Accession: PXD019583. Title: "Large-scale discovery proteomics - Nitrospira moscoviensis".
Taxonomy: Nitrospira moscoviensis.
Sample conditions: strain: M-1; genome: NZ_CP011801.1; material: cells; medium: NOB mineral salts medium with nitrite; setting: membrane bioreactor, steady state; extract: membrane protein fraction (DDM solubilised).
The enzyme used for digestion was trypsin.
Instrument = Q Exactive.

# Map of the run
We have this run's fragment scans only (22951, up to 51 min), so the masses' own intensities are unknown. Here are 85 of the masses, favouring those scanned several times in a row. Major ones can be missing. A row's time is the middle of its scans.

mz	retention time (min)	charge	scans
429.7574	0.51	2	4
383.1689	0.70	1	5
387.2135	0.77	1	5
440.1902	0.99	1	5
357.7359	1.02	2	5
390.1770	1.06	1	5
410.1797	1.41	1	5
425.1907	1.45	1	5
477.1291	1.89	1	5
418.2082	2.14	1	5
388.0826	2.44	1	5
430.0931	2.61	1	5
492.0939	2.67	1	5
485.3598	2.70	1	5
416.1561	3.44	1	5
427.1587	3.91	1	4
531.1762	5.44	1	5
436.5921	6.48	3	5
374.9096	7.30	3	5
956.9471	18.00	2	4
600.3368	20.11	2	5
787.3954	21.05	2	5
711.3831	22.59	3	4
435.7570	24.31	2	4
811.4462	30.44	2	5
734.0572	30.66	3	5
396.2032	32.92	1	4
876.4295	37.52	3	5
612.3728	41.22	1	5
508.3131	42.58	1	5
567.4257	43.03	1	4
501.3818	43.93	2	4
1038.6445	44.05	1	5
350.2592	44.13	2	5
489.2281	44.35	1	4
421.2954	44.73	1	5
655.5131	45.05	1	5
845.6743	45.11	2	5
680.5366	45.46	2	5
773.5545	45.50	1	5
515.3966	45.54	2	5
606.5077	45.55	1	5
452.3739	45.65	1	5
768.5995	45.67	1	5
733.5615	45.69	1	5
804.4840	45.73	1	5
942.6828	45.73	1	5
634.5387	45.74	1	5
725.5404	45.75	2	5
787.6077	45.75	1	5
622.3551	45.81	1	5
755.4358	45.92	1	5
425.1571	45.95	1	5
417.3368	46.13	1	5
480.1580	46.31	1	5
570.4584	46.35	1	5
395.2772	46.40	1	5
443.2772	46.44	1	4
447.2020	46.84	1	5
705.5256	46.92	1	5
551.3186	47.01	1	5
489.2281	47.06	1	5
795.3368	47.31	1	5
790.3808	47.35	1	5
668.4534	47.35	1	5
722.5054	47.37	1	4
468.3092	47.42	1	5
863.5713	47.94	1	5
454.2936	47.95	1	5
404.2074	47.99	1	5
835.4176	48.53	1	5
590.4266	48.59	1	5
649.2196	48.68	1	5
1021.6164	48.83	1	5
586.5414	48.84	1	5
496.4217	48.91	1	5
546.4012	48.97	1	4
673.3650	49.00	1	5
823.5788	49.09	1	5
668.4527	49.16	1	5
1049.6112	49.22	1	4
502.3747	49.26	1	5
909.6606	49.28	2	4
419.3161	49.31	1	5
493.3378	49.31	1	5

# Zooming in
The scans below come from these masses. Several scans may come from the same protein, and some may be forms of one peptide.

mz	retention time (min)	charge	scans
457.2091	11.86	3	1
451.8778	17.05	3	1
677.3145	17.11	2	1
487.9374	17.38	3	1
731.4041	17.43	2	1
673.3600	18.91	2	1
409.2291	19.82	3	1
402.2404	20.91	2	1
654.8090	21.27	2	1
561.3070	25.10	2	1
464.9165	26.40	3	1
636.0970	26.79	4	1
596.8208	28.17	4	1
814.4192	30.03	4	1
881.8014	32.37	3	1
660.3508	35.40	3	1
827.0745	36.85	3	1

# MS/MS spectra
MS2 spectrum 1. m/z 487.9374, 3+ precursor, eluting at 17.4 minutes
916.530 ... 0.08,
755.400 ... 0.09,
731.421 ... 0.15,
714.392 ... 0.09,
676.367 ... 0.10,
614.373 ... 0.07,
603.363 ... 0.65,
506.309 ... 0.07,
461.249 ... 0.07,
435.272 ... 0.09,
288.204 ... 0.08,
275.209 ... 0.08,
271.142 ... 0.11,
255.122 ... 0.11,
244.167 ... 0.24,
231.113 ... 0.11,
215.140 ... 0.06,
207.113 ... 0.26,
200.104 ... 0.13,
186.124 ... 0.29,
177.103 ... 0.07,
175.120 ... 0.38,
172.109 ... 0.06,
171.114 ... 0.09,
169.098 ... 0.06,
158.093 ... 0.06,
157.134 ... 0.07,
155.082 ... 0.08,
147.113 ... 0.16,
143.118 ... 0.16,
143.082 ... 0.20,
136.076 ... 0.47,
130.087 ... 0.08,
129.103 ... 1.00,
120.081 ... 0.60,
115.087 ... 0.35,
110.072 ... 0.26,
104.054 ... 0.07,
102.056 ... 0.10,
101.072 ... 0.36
Ion assignments:
ion	m/z
y1	175.120
y2	288.204
y3	435.272
y4	506.309
y5	603.363
y6	731.421
y8	916.530
b2	143.082
b3	271.142
y1-NH3	158.093
y6-NH3	714.392
a2	115.087
FGKQ internal	461.249
imm. Q	101.072
imm. F	120.081
Call: AAQAGFGKQPAFIR (0.99)
Protein: Putative Peptidase M20 (NITMOv2_4593, A0A0K2GJ51)

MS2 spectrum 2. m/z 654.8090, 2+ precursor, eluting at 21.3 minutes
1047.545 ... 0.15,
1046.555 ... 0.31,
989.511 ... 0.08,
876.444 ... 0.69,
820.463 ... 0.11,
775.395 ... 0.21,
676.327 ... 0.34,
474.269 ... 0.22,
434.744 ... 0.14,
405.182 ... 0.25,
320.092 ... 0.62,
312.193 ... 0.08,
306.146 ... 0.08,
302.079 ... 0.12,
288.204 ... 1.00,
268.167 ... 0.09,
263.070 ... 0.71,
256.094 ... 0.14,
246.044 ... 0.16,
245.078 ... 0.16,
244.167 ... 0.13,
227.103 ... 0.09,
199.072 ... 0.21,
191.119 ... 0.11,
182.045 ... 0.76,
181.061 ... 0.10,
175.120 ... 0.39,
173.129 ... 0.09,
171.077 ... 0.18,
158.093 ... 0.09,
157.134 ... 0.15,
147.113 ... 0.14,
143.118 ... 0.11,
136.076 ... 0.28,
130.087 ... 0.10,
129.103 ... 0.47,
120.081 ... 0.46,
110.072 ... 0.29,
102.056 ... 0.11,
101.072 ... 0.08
Ion assignments:
ion	m/z
y1	175.120
y2	288.204
y4	474.269
y6	676.327
y7	775.395
y8	876.444
y10	1046.555
b2	263.070
b3	320.092
y1-NH3	158.093
b2-CH4SO	199.072
b3-CH4SO	256.094
b3-H2O	302.079
Call: DM(+15.99)GITVSDADLR (0.99)
Protein: Putative Peptidyl-prolyl cis-trans isomerase D (NITMOv2_0866, A0A0K2G8J9)

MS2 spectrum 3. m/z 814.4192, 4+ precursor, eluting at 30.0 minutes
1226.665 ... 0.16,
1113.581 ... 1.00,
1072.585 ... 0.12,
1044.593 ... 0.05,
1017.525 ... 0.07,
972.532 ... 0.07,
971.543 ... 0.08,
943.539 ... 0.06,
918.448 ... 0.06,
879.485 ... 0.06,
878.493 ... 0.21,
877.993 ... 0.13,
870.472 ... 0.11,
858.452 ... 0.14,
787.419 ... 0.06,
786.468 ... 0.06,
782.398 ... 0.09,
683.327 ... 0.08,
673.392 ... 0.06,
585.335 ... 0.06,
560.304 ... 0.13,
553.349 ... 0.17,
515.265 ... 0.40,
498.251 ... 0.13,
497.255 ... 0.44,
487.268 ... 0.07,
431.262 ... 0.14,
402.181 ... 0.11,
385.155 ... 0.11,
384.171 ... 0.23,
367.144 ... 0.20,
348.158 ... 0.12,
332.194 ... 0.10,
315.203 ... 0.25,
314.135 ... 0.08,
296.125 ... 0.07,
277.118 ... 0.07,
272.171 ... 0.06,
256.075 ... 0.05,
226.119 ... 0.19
Ion assignments:
ion	m/z
y3	315.203
b7	787.419
b8	858.452
b9	971.543
b10	1072.585
a9	943.539
a10	1044.593
Call: MVVRDSVALTPSEIAEGQALMARPQDGDPAK selected as M+2 (0.60)
Protein: Putative Peptidyl-prolyl cis-trans isomerase D (NITMOv2_0866, A0A0K2G8J9), if the peptide is right

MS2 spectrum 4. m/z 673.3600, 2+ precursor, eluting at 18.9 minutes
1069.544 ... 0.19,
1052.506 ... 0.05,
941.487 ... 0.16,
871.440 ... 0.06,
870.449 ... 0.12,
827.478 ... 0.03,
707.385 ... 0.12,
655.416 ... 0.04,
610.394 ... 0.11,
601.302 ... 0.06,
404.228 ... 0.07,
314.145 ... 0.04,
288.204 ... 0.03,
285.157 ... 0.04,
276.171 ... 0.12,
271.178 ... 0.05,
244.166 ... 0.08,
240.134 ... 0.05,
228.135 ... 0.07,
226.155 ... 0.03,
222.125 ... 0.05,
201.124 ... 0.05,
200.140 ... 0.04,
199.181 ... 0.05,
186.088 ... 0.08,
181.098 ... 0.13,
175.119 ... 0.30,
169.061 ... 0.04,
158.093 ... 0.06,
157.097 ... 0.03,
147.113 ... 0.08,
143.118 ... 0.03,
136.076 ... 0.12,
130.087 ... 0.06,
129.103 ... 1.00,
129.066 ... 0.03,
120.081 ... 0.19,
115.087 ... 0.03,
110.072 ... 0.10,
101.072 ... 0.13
Ion assignments:
ion	m/z
y1	175.119
y2	288.204
y6	707.385
y7	870.449
y8	941.487
y9	1069.544
b2	276.171
b3	404.228
y1-NH3	158.093
y2-NH3	271.178
imm. Q	101.072
imm. F	120.081
imm. Y	136.076
Call: FKQAYGFQSLR selected as M+1 (0.99)
Protein: Putative Peptidase M20 (NITMOv2_4593, A0A0K2GJ51)

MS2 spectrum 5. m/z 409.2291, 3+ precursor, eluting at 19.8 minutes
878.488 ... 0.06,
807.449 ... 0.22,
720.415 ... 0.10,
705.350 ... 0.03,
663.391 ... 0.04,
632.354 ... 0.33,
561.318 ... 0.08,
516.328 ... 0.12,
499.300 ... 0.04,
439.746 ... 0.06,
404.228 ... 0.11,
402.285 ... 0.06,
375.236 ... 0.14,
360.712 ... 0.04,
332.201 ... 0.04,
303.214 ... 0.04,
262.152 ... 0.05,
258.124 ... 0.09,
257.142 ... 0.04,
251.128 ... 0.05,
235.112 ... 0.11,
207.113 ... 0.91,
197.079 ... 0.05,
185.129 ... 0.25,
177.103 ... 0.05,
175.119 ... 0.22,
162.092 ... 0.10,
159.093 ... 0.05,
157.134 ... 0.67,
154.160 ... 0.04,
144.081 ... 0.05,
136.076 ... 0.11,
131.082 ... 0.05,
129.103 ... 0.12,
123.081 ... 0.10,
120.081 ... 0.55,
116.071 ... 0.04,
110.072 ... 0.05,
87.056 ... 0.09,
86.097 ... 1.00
Ion assignments:
ion	m/z
y1	175.119
y2	303.214
y3	402.285
y4	516.328
y5	663.391
y5++	332.201
y6	720.415
y6++	360.712
y7	807.449
y7++	404.228
y8	878.488
y8++	439.746
y4-NH3	499.300
a2	207.113
LA-CO internal	157.134
LA internal	185.129
imm. L/I	86.097
imm. N	87.056
imm. F	120.081
Call: SFLASGFNVKR (0.99)
Protein: Putative Peptidase M20 (NITMOv2_4593, A0A0K2GJ51)

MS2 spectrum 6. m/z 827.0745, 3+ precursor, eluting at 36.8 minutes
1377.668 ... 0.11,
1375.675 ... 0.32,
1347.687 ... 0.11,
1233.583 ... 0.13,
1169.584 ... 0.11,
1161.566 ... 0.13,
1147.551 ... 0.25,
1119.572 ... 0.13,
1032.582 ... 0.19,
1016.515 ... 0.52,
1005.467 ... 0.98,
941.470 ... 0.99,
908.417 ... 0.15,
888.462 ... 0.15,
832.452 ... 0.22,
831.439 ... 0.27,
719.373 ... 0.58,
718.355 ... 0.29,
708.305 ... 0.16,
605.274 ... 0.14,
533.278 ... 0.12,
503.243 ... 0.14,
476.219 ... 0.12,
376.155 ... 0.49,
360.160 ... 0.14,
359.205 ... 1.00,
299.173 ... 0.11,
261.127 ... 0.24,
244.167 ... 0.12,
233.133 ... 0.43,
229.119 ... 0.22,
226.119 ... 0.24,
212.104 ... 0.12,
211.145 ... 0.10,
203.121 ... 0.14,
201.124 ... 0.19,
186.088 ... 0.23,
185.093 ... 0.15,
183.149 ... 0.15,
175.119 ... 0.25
Ion assignments:
ion	m/z
y1	175.119
y3	359.205
y6	708.305
y8	908.417
y9	1005.467
y9++	503.243
y11	1233.583
b5	605.274
b6	718.355
b7	831.439
b8	888.462
b9	1016.515
b10	1147.551
b12	1375.675
y9-CH4SO	941.470
y11-CH4SO	1169.584
a10	1119.572
a12	1347.687
PS internal	185.093
GQ internal	186.088
SI internal	201.124
DL internal	229.119
LGQ internal	299.173
MVE internal	360.160
Call: GRFEDLLGQMVEVPSISM(+15.99)DPSR (0.99)
Protein: Putative Peptidase M20 (NITMOv2_4593, A0A0K2GJ51)

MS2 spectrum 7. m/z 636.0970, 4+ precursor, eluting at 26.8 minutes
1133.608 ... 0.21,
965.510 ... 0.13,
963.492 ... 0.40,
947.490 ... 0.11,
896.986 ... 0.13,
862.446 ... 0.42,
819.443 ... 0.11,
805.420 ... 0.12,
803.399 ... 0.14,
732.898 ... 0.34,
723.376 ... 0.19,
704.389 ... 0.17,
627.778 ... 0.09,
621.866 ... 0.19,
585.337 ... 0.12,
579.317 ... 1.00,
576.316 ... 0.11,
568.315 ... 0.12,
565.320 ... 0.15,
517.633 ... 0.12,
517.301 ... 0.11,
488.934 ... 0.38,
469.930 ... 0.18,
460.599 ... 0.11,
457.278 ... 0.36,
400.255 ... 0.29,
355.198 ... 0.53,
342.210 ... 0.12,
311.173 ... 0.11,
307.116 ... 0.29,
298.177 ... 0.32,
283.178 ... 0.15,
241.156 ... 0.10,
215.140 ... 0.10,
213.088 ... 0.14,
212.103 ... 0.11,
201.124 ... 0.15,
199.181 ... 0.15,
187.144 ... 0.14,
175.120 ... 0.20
Ion assignments:
ion	m/z
y4	400.255
y5	457.278
y6	585.337
y8	805.420
y9	862.446
y10	963.492
y12	1133.608
b5++	342.210
b9++	579.317
b11++	704.389
b11+++	469.930
b12++	732.898
b12+++	488.934
b16++	896.986
y6-NH3	568.315
LT-CO internal	187.144
GPG internal	212.103
LT internal	215.140
GPGV internal	311.173
Call: RIWARPTFEIHGLTGGYQGPGVK selected as M+1 (0.99)
Protein: Putative Peptidase M20 (NITMOv2_4593, A0A0K2GJ51)

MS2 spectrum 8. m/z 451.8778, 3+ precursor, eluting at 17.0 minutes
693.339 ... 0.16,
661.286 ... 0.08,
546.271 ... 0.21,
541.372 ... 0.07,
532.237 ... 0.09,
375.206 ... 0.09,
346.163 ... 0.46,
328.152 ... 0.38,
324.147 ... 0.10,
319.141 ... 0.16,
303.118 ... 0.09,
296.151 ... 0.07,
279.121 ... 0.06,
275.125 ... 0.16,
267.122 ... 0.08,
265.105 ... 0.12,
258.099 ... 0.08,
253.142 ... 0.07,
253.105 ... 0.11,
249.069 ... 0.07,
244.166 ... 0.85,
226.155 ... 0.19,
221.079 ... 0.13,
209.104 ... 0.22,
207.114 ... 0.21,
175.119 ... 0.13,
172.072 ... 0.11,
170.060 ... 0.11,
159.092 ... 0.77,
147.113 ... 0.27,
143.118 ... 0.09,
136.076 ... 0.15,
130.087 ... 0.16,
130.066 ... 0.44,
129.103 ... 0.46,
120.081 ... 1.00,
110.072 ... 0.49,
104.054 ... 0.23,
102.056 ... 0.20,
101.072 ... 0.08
Ion assignments:
ion	m/z
y1	147.113
y2	244.166
y3	375.206
y5	546.271
y6	693.339
b2	209.104
b3	346.163
b4	532.237
b5	661.286
y1-H2O	129.103
y1-NH3	130.087
y2-H2O	226.155
b3-H2O	328.152
GN internal	172.072
HH internal	275.125
HW-CO internal	296.151
FGN internal	319.141
HW internal	324.147
imm. E	102.056
imm. M	104.054
imm. H	110.072
imm. F	120.081
imm. W	159.092
Call: AHHWEFGNMPK (0.99)
Protein: Putative Cytochrome c (NITMOv2_1146, A0A0K2GAE6)

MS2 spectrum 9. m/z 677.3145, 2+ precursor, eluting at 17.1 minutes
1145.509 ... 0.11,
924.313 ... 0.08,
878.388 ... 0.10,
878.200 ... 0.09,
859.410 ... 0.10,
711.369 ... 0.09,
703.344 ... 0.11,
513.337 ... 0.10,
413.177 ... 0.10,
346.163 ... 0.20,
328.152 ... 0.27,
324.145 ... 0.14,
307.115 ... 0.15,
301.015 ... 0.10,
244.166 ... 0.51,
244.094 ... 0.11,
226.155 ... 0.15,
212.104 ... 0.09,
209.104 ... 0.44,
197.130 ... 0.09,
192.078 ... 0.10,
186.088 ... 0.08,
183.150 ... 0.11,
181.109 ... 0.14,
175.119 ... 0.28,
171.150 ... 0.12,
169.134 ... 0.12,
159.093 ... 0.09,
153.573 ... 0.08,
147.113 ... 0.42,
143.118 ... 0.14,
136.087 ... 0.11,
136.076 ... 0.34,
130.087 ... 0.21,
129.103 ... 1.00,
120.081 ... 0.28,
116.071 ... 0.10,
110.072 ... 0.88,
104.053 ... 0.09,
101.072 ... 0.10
The same neutral mass as scan 8, in a different charge state and at about the same time. Recurring here: scan 8's b2, b3, y1 and y2.
Ion assignments:
ion	m/z
y1	147.113
y2	244.166
b2	209.104
b3	346.163
y1-H2O	129.103
y1-NH3	130.087
y2-H2O	226.155
b3-H2O	328.152
a2	181.109
HW internal	324.145
imm. M	104.053
imm. H	110.072
imm. F	120.081
imm. W	159.093
Call: AHHWEFGNMPK (0.90)
Protein: Putative Cytochrome c (NITMOv2_1146, A0A0K2GAE6)

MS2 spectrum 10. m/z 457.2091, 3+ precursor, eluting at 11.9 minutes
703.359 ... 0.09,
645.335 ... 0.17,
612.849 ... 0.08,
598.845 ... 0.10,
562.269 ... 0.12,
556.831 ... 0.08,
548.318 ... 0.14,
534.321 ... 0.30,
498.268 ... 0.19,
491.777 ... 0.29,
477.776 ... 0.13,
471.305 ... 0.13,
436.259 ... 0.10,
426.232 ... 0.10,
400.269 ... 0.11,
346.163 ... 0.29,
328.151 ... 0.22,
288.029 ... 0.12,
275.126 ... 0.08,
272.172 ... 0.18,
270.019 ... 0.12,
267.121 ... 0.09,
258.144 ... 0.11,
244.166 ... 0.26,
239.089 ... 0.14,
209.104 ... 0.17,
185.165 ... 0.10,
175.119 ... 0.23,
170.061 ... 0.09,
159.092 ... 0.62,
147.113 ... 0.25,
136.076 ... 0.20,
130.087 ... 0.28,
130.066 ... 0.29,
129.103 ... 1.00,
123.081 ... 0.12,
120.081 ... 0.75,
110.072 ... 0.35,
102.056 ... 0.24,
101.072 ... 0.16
Compared with scan 9, this peptide measures about 15.99 Da heavier. The peaks in common include scan 9's b2, b3, y1 and y2.
Ion assignments:
ion	m/z
y1	147.113
y2	244.166
y5	562.269
b2	209.104
b3	346.163
y1-H2O	129.103
y1-NH3	130.087
y5-CH4SO	498.268
y6-CH4SO	645.335
b3-H2O	328.151
imm. E	102.056
imm. H	110.072
imm. F	120.081
imm. W	159.092
Call: AHHWEFGNM(+15.99)PK (0.99)
Protein: Putative Cytochrome c (NITMOv2_1146, A0A0K2GAE6)

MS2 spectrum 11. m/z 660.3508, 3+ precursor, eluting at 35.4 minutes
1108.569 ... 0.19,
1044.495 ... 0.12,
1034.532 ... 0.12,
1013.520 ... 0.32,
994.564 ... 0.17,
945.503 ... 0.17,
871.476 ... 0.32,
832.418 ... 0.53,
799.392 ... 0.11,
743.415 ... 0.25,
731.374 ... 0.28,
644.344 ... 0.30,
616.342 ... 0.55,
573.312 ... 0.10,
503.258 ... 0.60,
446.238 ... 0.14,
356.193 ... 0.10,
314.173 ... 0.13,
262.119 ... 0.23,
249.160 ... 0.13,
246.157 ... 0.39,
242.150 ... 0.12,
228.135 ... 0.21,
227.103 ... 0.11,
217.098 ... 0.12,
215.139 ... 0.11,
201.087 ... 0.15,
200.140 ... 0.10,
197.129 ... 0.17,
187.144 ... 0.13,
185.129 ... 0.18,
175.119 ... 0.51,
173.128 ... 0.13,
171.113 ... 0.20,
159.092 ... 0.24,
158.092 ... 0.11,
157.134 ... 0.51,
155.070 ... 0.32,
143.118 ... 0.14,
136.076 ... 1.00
Ion assignments:
ion	m/z
y1	175.119
y2	246.157
y4	446.238
y5	503.258
y6	616.342
y7	731.374
y8	832.418
y9	945.503
y10	1108.569
b5	573.312
b6	644.344
b7	743.415
b8	871.476
b9	1034.532
y1-NH3	158.092
AV-CO internal	143.118
LA-CO internal	157.134
AV internal	171.113
LA internal	185.129
LT-CO internal	187.144
LT-H2O internal	197.129
VQ-CO internal	200.140
AE internal	201.087
LT internal	215.139
VQ internal	228.135
LGA internal	242.150
AEL internal	314.173
imm. Y	136.076
Call: KMAELAVQYLTDLGAEAR (0.99)
Protein: Putative Peptidase M20 (NITMOv2_4593, A0A0K2GJ51)

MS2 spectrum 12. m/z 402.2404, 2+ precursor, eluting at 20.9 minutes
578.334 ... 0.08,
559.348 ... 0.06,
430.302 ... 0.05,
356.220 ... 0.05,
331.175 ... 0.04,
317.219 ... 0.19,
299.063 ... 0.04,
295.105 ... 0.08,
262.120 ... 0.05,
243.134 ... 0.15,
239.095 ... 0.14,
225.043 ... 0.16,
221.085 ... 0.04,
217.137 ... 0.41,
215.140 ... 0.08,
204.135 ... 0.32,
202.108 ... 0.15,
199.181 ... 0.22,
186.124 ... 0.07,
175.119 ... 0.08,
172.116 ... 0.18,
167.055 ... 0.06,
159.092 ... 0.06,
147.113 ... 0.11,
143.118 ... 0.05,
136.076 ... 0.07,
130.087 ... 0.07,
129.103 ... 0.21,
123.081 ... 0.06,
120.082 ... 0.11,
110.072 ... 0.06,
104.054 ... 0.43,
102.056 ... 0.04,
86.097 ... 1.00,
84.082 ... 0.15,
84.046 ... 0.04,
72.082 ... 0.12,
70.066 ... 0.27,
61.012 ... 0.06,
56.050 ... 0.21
Ion assignments:
ion	m/z
y1	147.113
y2	204.135
y3	317.219
y4	430.302
y5	559.348
y1-H2O	129.103
y1-NH3	130.087
y2-H2O	186.124
a2	217.137
LE-CO internal	215.140
LE internal	243.134
LEI internal	356.220
imm. E-H2O	84.046
imm. K-NH3	84.082
imm. L/I	86.097
imm. E	102.056
imm. M	104.054
Call: MLEILGK (0.99)
Protein: Protein-export membrane protein SecF (secF, A0A0K2GGR1)

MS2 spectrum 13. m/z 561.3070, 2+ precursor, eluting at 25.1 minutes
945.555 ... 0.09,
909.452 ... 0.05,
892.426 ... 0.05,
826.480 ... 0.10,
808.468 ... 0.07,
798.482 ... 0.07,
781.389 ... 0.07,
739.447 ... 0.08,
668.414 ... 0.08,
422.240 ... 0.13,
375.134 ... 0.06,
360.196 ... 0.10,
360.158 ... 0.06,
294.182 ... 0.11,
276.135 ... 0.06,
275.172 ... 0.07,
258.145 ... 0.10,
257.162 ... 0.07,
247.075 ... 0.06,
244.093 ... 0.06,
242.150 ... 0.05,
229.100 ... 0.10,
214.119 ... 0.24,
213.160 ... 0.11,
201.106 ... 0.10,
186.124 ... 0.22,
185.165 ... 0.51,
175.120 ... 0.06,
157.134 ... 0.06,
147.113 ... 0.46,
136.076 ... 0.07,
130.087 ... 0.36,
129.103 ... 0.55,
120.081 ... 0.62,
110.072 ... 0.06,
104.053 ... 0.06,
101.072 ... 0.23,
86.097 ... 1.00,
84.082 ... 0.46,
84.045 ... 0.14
Ion assignments:
ion	m/z
y1	147.113
y2	275.172
y3	422.240
y6	781.389
y7	909.452
b2	213.160
y1-H2O	129.103
y1-NH3	130.087
y2-H2O	257.162
y2-NH3	258.145
y7-NH3	892.426
a2	185.165
LQ internal	242.150
QD internal	244.093
DM internal	247.075
FQ internal	276.135
DML internal	360.158
QDM internal	375.134
imm. Q-NH3	84.045
imm. K-NH3	84.082
imm. L/I	86.097
imm. Q	101.072
imm. M	104.053
imm. F	120.081
Call: VLQDMLFQK (0.99)
Protein: Putative Peptidyl-prolyl cis-trans isomerase D (NITMOv2_0866, A0A0K2G8J9)

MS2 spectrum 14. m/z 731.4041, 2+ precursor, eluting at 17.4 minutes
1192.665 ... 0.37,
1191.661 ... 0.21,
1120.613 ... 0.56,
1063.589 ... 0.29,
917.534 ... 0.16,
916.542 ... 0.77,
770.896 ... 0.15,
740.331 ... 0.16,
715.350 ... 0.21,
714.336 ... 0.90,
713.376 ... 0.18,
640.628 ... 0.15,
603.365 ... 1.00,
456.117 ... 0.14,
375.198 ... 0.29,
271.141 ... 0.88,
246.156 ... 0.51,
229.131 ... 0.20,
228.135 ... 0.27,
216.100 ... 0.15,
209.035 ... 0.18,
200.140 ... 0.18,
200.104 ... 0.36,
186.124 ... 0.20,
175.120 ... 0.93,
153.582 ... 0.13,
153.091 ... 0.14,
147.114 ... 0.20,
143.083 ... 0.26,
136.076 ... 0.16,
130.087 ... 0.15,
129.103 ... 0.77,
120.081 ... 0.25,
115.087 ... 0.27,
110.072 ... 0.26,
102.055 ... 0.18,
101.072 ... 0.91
Same neutral mass as scan 1, at another charge and at about the same time. Shared peaks include scan 1's b2, b3, y1, y5 and y8.
Ion assignments:
ion	m/z
y1	175.120
y5	603.365
y8	916.542
y9	1063.589
y10	1120.613
y11	1191.661
b2	143.083
b3	271.141
b8-H2O	713.376
a2	115.087
GK internal	186.124
AQ internal	200.104
imm. Q	101.072
imm. F	120.081
Call: AAQAGFGKQPAFIR (0.99)
Protein: Putative Peptidase M20 (NITMOv2_4593, A0A0K2GJ51)

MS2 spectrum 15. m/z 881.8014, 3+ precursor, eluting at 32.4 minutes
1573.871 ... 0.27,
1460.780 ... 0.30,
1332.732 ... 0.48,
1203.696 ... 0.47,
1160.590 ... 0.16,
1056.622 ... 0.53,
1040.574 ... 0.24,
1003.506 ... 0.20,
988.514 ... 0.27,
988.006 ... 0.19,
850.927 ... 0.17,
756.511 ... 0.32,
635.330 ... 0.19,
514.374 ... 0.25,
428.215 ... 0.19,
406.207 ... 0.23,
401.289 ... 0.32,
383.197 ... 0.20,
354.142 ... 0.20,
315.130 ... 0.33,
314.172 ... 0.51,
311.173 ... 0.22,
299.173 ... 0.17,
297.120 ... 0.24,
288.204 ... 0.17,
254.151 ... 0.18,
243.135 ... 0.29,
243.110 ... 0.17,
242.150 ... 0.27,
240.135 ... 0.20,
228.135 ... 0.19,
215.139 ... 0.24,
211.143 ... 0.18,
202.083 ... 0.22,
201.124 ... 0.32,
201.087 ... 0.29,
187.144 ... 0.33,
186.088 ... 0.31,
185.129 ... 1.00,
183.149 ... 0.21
Ion assignments:
ion	m/z
y2	288.204
y3	401.289
y4	514.374
y6	756.511
y9	1056.622
y10	1203.696
y11	1332.732
y12	1460.780
y13	1573.871
b2	185.129
b3	314.172
AN internal	186.088
EA internal	201.087
LS internal	201.124
SN internal	202.083
LE-CO internal	215.139
LQ internal	242.150
ANG internal	243.110
LE internal	243.135
EAN-H2O internal	297.120
EAN internal	315.130
LEAN internal	428.215
Call: ALEANGLSNAELQEFGQDNKLLIR (0.99)
Protein: Protein-export membrane protein SecF (secF, A0A0K2GGR1)

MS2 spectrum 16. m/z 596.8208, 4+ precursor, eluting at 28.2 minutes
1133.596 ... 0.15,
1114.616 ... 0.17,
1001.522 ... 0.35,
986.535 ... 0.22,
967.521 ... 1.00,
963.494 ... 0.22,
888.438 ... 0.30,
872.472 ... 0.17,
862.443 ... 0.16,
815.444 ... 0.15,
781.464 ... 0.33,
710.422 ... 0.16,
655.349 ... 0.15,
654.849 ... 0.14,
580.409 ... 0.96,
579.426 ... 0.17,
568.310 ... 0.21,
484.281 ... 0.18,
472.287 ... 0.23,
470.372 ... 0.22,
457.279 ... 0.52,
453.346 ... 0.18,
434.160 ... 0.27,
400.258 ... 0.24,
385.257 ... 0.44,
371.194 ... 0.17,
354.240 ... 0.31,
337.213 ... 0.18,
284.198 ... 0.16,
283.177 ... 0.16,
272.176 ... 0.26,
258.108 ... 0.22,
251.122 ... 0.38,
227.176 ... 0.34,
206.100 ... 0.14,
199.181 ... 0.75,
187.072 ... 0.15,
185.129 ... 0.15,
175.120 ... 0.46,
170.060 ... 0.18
Ion assignments:
ion	m/z
y4	400.258
y5	457.279
y9	862.443
y10	963.494
y12	1133.596
b7	872.472
b8	1001.522
b9	1114.616
b11++	654.849
y6-NH3	568.310
a2	272.176
b11++ M+1	655.349
Call: IWARPTFEIHGLTGGYQGPGVK (0.90)
Protein: Putative Peptidase M20 (NITMOv2_4593, A0A0K2GJ51)
Apparently also in the isolation window: LLGEAIPDLPR, charge 2, m/z 597.35; its peaks: y1 175.120, b2 227.176, b3 284.198, y3 385.257, b5 484.281, y6 710.422, y7 781.464, y9 967.521

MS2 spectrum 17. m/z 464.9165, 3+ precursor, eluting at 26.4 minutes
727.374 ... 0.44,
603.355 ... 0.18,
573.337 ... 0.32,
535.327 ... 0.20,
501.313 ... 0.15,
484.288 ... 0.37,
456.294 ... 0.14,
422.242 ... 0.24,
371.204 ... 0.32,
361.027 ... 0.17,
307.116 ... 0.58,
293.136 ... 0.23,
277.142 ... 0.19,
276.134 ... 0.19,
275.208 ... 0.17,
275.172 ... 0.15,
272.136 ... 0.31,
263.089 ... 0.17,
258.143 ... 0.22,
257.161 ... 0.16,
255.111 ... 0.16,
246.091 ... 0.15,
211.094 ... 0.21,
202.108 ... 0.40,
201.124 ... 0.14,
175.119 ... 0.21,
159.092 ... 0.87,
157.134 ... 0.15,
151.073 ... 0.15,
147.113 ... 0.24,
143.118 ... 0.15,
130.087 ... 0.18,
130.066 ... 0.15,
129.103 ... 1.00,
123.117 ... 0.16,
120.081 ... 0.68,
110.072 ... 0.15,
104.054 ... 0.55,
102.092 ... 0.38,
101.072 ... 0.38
Against scan 13, this peptide measures about 271.13 Da heavier. Shared peaks include that scan's y1, y2 and y3. Shifted by that mass: that scan's b2 to 484.288 (b4 here).
Ion assignments:
ion	m/z
y1	147.113
y2	275.172
y3	422.242
y4	535.327
b2	272.136
b3	371.204
b4	484.288
b6	727.374
y1-H2O	129.103
y1-NH3	130.087
y2-H2O	257.161
y2-NH3	258.143
b2-NH3	255.111
a4	456.294
imm. Q	101.072
imm. M	104.054
imm. F	120.081
Call: DRVLQDMLFQK (0.99)
Protein: Putative Peptidyl-prolyl cis-trans isomerase D (NITMOv2_0866, A0A0K2G8J9)

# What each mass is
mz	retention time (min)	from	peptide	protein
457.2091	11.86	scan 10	AHHWEFGNM(+15.99)PK	Putative Cytochrome c (A0A0K2GAE6)
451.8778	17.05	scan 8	AHHWEFGNMPK	Putative Cytochrome c (A0A0K2GAE6)
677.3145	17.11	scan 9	AHHWEFGNMPK	Putative Cytochrome c (A0A0K2GAE6)
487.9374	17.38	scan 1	AAQAGFGKQPAFIR	Putative Peptidase M20 (A0A0K2GJ51)
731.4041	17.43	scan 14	AAQAGFGKQPAFIR	Putative Peptidase M20 (A0A0K2GJ51)
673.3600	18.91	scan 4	FKQAYGFQSLR selected as M+1	Putative Peptidase M20 (A0A0K2GJ51)
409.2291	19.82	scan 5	SFLASGFNVKR	Putative Peptidase M20 (A0A0K2GJ51)
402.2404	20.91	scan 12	MLEILGK	secF
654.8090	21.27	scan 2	DM(+15.99)GITVSDADLR	Putative Peptidyl-prolyl cis-trans isomerase D (A0A0K2G8J9)
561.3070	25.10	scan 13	VLQDMLFQK	Putative Peptidyl-prolyl cis-trans isomerase D (A0A0K2G8J9)
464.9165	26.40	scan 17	DRVLQDMLFQK	Putative Peptidyl-prolyl cis-trans isomerase D (A0A0K2G8J9)
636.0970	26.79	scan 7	RIWARPTFEIHGLTGGYQGPGVK selected as M+1	Putative Peptidase M20 (A0A0K2GJ51)
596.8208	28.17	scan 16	IWARPTFEIHGLTGGYQGPGVK	Putative Peptidase M20 (A0A0K2GJ51)
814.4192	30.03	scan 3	MVVRDSVALTPSEIAEGQALMARPQDGDPAK selected as M+2 (uncertain)	Putative Peptidyl-prolyl cis-trans isomerase D (A0A0K2G8J9), if the peptide is right
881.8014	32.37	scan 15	ALEANGLSNAELQEFGQDNKLLIR	secF
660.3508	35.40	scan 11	KMAELAVQYLTDLGAEAR	Putative Peptidase M20 (A0A0K2GJ51)
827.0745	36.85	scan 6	GRFEDLLGQMVEVPSISM(+15.99)DPSR	Putative Peptidase M20 (A0A0K2GJ51)

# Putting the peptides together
- Scans 1, 4, 5, 6, 7, 11, 14 and 16: 7 peptides of Putative Peptidase M20 (NITMOv2_4593, A0A0K2GJ51). These scans cover residues 16-37, 43-60, 261-282, 292-314 and 379-392 of its 455 residues.
- Scans 2, 13 and 17: 3 peptides of Putative Peptidyl-prolyl cis-trans isomerase D (NITMOv2_0866, A0A0K2G8J9). These scans cover residues 101-112 and 197-207 of its 232 residues. Scan 3 may belong here too.
- Scans 12 and 15: 2 peptides of Protein-export membrane protein SecF (secF, A0A0K2GGR1). These scans cover residues 1-7 and 70-93 of its 305 residues.